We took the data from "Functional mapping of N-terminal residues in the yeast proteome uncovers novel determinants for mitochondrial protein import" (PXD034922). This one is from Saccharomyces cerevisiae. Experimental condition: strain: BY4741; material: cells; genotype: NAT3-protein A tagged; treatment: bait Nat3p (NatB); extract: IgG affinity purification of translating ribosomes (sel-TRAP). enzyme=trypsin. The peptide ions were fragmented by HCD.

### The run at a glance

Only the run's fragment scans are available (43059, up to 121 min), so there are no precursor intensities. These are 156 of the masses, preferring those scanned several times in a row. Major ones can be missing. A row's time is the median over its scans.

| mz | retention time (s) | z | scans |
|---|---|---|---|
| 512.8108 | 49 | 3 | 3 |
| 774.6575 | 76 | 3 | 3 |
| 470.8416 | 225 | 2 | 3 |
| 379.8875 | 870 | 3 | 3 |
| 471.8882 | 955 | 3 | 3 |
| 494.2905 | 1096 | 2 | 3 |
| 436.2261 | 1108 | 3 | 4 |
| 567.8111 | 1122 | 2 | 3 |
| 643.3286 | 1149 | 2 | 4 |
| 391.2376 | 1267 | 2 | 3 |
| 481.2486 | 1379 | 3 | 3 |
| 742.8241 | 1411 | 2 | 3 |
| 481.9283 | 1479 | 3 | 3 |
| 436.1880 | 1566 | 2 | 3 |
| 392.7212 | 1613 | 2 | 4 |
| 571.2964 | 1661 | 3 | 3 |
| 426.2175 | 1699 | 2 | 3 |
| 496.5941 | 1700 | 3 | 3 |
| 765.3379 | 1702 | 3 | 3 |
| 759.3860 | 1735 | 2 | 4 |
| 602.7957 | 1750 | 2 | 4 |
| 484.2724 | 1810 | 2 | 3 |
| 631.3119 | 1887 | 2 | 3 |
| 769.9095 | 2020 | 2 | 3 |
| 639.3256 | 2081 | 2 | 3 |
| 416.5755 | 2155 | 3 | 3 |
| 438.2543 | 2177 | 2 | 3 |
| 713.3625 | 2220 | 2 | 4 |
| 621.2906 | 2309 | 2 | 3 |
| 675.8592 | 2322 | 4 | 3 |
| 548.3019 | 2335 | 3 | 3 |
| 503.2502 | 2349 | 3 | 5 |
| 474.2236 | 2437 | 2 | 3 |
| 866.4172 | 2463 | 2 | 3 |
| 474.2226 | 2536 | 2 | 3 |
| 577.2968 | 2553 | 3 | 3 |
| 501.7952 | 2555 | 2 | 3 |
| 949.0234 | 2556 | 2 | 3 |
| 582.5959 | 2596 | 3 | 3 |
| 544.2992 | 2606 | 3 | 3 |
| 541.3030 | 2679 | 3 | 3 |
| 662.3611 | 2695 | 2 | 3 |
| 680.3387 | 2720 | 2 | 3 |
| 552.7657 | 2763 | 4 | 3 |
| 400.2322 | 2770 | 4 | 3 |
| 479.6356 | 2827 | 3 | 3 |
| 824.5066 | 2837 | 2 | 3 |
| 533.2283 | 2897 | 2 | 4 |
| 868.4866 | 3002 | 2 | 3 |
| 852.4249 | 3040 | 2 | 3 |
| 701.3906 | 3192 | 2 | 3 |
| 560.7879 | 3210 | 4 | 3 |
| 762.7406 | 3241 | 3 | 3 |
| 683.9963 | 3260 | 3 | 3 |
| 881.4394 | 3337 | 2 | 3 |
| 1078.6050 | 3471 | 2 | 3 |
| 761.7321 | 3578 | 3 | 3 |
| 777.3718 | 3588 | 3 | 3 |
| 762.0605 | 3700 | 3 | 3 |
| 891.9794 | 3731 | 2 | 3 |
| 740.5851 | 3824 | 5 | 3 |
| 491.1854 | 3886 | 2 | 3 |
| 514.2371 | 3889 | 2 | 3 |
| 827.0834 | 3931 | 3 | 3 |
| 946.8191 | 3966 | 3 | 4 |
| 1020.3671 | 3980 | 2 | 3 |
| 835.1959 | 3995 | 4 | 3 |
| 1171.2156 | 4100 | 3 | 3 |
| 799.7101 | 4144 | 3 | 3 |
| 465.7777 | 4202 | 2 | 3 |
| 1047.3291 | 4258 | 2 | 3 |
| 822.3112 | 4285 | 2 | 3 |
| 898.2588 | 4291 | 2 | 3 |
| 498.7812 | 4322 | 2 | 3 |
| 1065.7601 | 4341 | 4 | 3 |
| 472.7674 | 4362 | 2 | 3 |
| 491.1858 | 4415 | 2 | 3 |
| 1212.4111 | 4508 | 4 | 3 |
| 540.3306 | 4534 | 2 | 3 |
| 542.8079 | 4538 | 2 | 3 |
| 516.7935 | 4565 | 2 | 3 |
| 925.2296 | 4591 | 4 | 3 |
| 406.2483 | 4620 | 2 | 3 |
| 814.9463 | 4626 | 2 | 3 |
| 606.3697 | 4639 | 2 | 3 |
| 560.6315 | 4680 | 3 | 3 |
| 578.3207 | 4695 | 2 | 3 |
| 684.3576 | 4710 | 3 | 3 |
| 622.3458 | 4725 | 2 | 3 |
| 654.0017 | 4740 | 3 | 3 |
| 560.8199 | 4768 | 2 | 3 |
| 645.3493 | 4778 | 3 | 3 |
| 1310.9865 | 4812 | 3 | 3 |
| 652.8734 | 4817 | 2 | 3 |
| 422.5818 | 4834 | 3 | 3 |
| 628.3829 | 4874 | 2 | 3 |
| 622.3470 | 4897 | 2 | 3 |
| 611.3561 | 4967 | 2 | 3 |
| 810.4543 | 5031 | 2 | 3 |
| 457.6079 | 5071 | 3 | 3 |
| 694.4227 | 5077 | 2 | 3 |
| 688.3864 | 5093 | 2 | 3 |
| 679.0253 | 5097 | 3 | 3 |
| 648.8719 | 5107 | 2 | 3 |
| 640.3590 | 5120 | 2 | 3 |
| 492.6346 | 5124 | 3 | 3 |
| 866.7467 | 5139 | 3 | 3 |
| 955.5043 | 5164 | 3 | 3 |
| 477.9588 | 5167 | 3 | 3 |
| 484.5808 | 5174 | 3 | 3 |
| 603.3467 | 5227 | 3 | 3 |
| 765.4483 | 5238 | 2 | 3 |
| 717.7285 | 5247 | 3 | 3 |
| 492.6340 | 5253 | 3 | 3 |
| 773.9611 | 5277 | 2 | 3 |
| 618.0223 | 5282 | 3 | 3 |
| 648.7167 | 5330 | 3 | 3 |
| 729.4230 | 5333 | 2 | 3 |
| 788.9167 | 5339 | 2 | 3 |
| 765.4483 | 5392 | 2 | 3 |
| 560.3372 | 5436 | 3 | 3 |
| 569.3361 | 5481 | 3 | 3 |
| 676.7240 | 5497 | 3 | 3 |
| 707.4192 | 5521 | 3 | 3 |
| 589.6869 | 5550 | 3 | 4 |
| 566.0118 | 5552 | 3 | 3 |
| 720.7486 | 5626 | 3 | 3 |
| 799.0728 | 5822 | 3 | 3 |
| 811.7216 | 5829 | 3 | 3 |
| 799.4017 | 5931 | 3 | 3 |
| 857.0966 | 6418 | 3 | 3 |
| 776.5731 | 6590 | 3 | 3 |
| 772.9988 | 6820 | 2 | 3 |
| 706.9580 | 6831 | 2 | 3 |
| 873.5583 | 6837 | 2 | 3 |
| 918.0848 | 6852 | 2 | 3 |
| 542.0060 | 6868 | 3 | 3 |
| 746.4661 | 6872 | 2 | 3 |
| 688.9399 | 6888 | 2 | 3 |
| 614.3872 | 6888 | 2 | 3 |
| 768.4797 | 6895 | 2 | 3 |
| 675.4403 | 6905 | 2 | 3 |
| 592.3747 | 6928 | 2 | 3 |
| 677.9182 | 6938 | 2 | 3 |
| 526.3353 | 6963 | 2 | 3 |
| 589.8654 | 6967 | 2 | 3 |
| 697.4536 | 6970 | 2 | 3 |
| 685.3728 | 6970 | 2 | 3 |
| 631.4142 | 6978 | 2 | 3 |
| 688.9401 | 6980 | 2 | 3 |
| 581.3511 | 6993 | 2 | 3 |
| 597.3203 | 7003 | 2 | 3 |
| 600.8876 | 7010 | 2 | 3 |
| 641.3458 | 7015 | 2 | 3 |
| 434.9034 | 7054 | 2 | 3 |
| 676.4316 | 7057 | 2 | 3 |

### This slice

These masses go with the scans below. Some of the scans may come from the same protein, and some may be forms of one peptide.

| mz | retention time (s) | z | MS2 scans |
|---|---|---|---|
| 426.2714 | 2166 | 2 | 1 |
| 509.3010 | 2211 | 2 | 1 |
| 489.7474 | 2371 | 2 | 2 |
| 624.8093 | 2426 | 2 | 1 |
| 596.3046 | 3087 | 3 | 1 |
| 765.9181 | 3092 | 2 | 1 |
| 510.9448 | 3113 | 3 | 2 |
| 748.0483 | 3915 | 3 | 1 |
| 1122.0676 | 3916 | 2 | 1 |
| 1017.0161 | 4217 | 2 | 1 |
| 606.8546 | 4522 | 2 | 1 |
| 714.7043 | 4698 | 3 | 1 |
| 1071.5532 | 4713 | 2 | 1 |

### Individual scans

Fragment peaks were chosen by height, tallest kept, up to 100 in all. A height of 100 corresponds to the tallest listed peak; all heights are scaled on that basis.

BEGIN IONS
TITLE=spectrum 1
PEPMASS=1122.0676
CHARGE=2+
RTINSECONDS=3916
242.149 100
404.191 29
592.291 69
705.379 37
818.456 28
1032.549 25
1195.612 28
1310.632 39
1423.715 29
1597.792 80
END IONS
Ranking:
#1 LQFQQSSIDYDVIIQESTK at M+1 (very high)
From: Uncharacterized protein YNL050C (YNL050C, P53952)
Annotation:
- 242.149: b2
- 1597.792: y14
- 592.291: y5
- 1310.632: y11
- 705.379: y6
- 1423.715: y12
- 404.191: int. QFQ
- 1195.612: y10
- 818.456: y7
- 1032.549: y9

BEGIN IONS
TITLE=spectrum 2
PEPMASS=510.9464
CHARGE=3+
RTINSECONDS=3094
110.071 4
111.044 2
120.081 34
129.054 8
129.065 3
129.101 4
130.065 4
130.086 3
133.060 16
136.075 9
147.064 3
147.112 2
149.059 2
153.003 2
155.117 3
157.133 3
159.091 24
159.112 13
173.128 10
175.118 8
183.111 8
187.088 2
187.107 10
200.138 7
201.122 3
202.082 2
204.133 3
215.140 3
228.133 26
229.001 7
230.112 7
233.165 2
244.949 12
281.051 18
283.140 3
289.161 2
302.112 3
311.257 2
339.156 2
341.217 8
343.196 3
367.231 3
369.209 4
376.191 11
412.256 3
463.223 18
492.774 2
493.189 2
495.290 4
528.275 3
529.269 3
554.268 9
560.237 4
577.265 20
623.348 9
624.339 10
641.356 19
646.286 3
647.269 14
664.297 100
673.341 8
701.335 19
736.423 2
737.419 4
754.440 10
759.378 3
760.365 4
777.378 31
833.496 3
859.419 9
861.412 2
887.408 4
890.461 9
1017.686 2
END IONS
Ranking:
#1 LNLATQILSNSSNR (very high)
From: ER-localized J domain-containing protein 5 (ERJ5, P43613)
Annotation:
- 664.297: y6
- 777.378: y7
- 228.133: b2
- 577.265: y5
- 641.356: b6
- 463.223: y4
- 647.269: y6-NH3
- 376.191: y3
- 173.128: int. LS-CO
- 754.440: b7
- 890.461: y8
- 623.348: b6-H2O
- 183.111: int. LS-H2O
- 341.217: b3
- 175.118: y1
- 200.138: a2
- 230.112: int. TQ
- 495.290: b5-H2O
- 737.419: b7-NH3
- 560.237: y5-NH3
- 646.286: y6-H2O
- 412.256: b4
- 759.378: y7-H2O
- 343.196: int. TQI
- 201.122: int. LS
- 289.161: y2
- 736.423: b7-H2O
- 202.082: int. SN

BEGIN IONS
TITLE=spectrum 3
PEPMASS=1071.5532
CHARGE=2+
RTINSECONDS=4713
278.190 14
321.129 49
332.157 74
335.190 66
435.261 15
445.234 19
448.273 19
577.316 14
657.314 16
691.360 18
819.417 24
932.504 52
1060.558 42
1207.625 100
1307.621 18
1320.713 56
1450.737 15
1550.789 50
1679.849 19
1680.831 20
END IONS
Ranking:
#1 FTTIETEIFQLQNEISTK (very high)
From: ER-localized J domain-containing protein 5 (ERJ5, P43613)
Annotation:
- 1207.625: y10
- 332.157: b3-H2O
- 335.190: y3
- 1320.713: y11
- 932.504: y8
- 1550.789: y13
- 1060.558: y9
- 819.417: y7
- 448.273: y4
- 1679.849: y14
- 691.360: y6
- 577.316: y5

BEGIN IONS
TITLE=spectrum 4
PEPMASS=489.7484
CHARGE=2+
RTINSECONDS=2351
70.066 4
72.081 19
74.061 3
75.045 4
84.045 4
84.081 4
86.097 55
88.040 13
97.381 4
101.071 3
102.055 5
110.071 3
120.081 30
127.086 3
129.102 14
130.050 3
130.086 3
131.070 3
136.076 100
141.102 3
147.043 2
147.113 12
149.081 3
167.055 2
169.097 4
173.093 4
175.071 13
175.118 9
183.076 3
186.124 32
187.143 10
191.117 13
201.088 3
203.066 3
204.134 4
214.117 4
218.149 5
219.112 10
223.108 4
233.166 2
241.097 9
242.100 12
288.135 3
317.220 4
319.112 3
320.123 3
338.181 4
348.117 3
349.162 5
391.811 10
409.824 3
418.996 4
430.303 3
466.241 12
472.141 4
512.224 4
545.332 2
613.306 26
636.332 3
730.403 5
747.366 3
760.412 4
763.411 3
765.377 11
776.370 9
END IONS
Ranking:
#1 NVEFGDLGK (very high)
From: Pre-mRNA-splicing factor SPP381 (SPP381, P38282)
Annotation:
- 86.097: imm L/I
- 186.124: a2
- 120.081: imm F
- 72.081: imm V
- 129.102: y1-H2O
- 88.040: imm D
- 147.113: y1
- 765.377: y7
- 102.055: imm E
- 214.117: b2
- 84.045: imm E-H2O
- 84.081: imm K-NH3
- 317.220: y3
- 204.134: y2
- 747.366: y7-H2O
- 130.086: y1-NH3
- 636.332: y6
- 320.123: int. FGD

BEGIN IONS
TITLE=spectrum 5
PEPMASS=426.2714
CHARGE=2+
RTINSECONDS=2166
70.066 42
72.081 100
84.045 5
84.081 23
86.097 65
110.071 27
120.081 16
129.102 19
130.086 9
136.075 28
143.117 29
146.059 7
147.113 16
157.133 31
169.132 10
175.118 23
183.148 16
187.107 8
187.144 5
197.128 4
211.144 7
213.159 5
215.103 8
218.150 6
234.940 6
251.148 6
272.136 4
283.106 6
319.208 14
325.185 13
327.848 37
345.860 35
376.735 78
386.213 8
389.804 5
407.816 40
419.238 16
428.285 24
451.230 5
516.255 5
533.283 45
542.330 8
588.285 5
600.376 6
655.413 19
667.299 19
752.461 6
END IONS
Ranking:
#1 VPLNPLAK (very high)
From: Uncharacterized protein YNL050C (YNL050C, P53952)
Annotation:
- 72.081: imm V
- 376.735: y7++
- 86.097: imm L/I
- 70.066: imm P
- 428.285: y4
- 84.081: imm K-NH3
- 655.413: y6
- 129.102: y1-H2O
- 147.113: y1
- 183.148: int. PL-CO
- 325.185: int. PLN
- 169.132: a2
- 130.086: y1-NH3
- 542.330: y5
- 211.144: int. PL
- 218.150: y2
- 752.461: y7
- 197.128: b2

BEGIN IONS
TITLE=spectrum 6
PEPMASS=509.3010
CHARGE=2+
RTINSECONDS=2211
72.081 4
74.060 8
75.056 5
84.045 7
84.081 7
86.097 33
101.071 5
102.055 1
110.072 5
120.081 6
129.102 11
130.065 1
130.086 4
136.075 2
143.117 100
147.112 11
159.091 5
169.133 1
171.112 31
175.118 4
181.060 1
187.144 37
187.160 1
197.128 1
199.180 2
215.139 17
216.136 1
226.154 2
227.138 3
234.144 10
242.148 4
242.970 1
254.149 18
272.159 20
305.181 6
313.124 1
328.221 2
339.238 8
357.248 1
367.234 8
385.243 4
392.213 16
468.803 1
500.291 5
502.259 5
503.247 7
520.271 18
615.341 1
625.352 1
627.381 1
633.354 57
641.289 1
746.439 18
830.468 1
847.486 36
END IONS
Ranking:
#1 GITLLQSASK (very high)
From: Replication factor C subunit 2 (RFC2, P40348)
Annotation:
- 143.117: a2
- 633.354: y6
- 187.144: int. IT-CO
- 847.486: y8
- 86.097: imm L/I
- 171.112: b2
- 272.159: b3
- 254.149: b3-H2O
- 520.271: y5
- 746.439: y7
- 215.139: int. IT
- 392.213: y4
- 129.102: y1-H2O
- 147.112: y1
- 234.144: y2
- 74.060: imm T
- 367.234: b4-H2O
- 503.247: y5-NH3
- 84.045: imm Q-NH3
- 84.081: imm K-NH3
- 305.181: y3
- 500.291: precursor-H2O++
- 502.259: y5-H2O
- 101.071: imm Q
- 385.243: b4
- 242.148: int. LQ
- 130.086: y1-NH3
- 328.221: int. ITL
- 197.128: int. IT-H2O
- 216.136: y2-H2O
- 615.341: y6-H2O
- 357.248: a4

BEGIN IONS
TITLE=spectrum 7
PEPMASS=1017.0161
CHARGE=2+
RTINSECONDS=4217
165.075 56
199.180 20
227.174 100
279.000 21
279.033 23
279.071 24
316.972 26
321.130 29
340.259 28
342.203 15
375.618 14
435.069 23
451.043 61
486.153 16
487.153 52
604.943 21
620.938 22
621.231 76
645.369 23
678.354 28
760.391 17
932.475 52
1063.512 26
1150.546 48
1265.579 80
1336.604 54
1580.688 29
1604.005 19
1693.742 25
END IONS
Ranking:
#1 IIILDEADSMTADAQSALR (very high)
From: Replication factor C subunit 2 (RFC2, P40348)
Annotation:
- 227.174: b2
- 1265.579: y12
- 1336.604: y13
- 932.475: y9
- 1150.546: y11
- 1580.688: y15
- 340.259: b3
- 1063.512: y10
- 1693.742: y16
- 645.369: y6
- 199.180: a2
- 760.391: y7
- 342.203: int. ILD

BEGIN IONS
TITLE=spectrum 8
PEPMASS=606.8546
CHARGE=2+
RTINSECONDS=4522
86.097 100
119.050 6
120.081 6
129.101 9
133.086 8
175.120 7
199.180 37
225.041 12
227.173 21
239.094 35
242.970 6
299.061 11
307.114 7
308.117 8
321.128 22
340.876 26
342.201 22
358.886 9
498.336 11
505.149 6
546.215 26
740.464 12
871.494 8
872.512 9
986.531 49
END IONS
Ranking:
#1 LLDMLEPLLR (very high)
From: Adenylate kinase isoenzyme 6 homolog FAP7 (FAP7, Q12055)
Annotation:
- 86.097: imm L/I
- 986.531: y8
- 199.180: a2
- 342.201: b3
- 227.173: b2
- 740.464: y6
- 498.336: y4
- 871.494: y7
- 175.120: y1

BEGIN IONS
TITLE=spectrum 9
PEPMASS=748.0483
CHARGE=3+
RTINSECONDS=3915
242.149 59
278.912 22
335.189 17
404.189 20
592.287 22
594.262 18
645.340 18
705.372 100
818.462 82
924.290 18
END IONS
Ranking:
#1 LQFQQSSIDYDVIIQESTK (high)
From: Uncharacterized protein YNL050C (YNL050C, P53952)
Annotation:
- 705.372: y6
- 818.462: y7
- 242.149: b2
- 592.287: y5
- 404.189: int. QFQ
- 645.340: b5
- 335.189: y3

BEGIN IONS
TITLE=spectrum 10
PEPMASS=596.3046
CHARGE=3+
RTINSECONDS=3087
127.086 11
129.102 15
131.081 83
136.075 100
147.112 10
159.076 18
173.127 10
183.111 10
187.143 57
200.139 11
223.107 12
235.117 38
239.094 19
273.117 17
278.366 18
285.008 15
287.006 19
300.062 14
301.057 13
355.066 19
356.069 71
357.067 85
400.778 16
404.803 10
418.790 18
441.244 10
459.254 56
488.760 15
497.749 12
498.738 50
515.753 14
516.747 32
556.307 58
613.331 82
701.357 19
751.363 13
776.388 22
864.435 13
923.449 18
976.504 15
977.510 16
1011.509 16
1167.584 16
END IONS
Ranking:
#1 SANLPHMLFYGPPGTGK (very high)
From: Replication factor C subunit 2 (RFC2, P40348)
Annotation:
- 136.075: imm Y
- 131.081: a2
- 613.331: y7
- 556.307: y6
- 459.254: y5
- 235.117: int. PH
- 776.388: y8
- 701.357: y13++
- 923.449: y9
- 159.076: b2
- 273.117: b3
- 1167.584: y11
- 1011.509: b9
- 129.102: y1-H2O
- 751.363: b7
- 864.435: b8
- 497.749: b9-NH3++
- 441.244: y5-H2O
- 147.112: y1

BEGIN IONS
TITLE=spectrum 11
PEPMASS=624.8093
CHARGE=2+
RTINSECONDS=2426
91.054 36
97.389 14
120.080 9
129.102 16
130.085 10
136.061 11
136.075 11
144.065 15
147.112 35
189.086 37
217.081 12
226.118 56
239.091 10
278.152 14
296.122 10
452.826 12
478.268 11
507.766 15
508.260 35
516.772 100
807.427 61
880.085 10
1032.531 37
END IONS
Ranking:
#1 DTPQTEVSLMK (very high)
From: Uncharacterized protein YNL050C (YNL050C, P53952)
Annotation:
- 516.772: y9++
- 807.427: y7
- 226.118: int. PQ
- 1032.531: y9
- 189.086: a2
- 508.260: y9-NH3++
- 147.112: y1
- 129.102: y1-H2O
- 507.766: y9-H2O++
- 278.152: y2
- 217.081: b2
- 478.268: y4
- 130.085: y1-NH3
- 296.122: b3-H2O

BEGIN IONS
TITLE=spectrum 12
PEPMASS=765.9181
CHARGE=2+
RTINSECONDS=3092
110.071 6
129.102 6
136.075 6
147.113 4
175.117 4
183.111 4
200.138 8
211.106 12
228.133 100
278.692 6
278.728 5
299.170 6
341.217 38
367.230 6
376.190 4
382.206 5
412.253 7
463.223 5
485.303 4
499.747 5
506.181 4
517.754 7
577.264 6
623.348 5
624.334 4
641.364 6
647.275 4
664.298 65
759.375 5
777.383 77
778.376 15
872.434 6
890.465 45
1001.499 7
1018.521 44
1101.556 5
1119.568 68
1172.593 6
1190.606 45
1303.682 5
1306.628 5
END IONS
The same neutral mass as scan 2, at another charge and at about the same time. Shared peaks include scan 2's b6, y1, y3, y4, y5, y6, y7 and y8.
Ranking:
#1 LNLATQILSNSSNR (very high)
From: ER-localized J domain-containing protein 5 (ERJ5, P43613)
Annotation:
- 228.133: b2
- 777.383: y7
- 1119.568: y10
- 664.298: y6
- 1190.606: y11
- 890.465: y8
- 1018.521: y9
- 341.217: b3
- 211.106: b2-NH3
- 200.138: a2
- 412.253: b4
- 1001.499: y9-NH3
- 299.170: int. NLA
- 577.264: y5
- 641.364: b6
- 1172.593: y11-H2O
- 463.223: y4
- 623.348: b6-H2O
- 1303.682: y12
- 1101.556: y10-H2O
- 759.375: y7-H2O
- 376.190: y3
- 647.275: y6-NH3
- 624.334: b6-NH3
- 175.117: y1

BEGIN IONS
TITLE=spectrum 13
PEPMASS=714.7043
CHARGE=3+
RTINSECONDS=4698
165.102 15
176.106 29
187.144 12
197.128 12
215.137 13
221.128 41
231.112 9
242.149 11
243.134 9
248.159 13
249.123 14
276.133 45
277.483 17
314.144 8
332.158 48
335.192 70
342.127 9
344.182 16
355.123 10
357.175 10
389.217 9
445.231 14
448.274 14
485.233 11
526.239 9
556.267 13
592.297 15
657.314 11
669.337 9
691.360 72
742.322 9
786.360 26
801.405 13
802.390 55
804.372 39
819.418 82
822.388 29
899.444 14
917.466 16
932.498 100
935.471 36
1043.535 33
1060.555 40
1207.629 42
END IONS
The same neutral mass as scan 3, in a different charge state and at about the same time. Shared peaks include scan 3's y3, y4, y6, y7, y8, y9 and y10.
Ranking:
#1 FTTIETEIFQLQNEISTK (very high)
From: ER-localized J domain-containing protein 5 (ERJ5, P43613)
Annotation:
- 932.498: y8
- 819.418: y7
- 691.360: y6
- 335.192: y3
- 802.390: y7-NH3
- 332.158: b3-H2O
- 276.133: int. FQ
- 1207.629: y10
- 221.128: a2
- 1060.555: y9
- 804.372: b7-H2O
- 935.471: b8
- 1043.535: y9-NH3
- 822.388: b7
- 917.466: b8-H2O
- 344.182: int. TIE
- 592.297: b5
- 445.231: int. TTIE
- 249.123: b2
- 448.274: y4
- 215.137: int. TI
- 248.159: y2
- 801.405: y7-H2O
- 187.144: int. TI-CO
- 197.128: int. TI-H2O
- 242.149: int. QL
- 485.233: int. LQNE
- 357.175: int. NEI
- 389.217: int. IFQ
- 243.134: int. IE
- 231.112: b2-H2O

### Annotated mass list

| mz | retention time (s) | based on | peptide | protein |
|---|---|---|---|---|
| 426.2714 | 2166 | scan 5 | VPLNPLAK | YNL050C |
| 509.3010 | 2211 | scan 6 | GITLLQSASK | RFC2 |
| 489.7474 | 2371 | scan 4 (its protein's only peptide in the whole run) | NVEFGDLGK | SPP381 (rests on one peptide) |
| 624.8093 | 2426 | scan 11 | DTPQTEVSLMK | YNL050C |
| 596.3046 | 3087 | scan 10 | SANLPHMLFYGPPGTGK | RFC2 |
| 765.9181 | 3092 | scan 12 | LNLATQILSNSSNR | ERJ5 |
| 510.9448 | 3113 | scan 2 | LNLATQILSNSSNR | ERJ5 |
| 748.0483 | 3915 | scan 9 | LQFQQSSIDYDVIIQESTK | YNL050C |
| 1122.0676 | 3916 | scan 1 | LQFQQSSIDYDVIIQESTK at M+1 | YNL050C |
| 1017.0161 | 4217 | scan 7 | IIILDEADSMTADAQSALR | RFC2 |
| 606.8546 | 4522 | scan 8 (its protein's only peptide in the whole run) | LLDMLEPLLR | FAP7 (rests on one peptide) |
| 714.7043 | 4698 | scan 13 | FTTIETEIFQLQNEISTK | ERJ5 |
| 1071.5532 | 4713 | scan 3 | FTTIETEIFQLQNEISTK | ERJ5 |

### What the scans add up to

- Scans 1, 5, 9 and 11: 3 peptides of Uncharacterized protein YNL050C (YNL050C, P53952). These scans cover residues 106-116, 146-164 and 253-260 of its 270 residues.
- Scans 2, 3, 12 and 13: 2 peptides of ER-localized J domain-containing protein 5 (ERJ5, P43613). These scans cover residues 21-38 and 88-101 of its 295 residues.
- Scans 6, 7 and 10: 3 peptides of Replication factor C subunit 2 (RFC2, P40348). These scans cover residues 55-71, 136-154 and 231-240 of its 353 residues.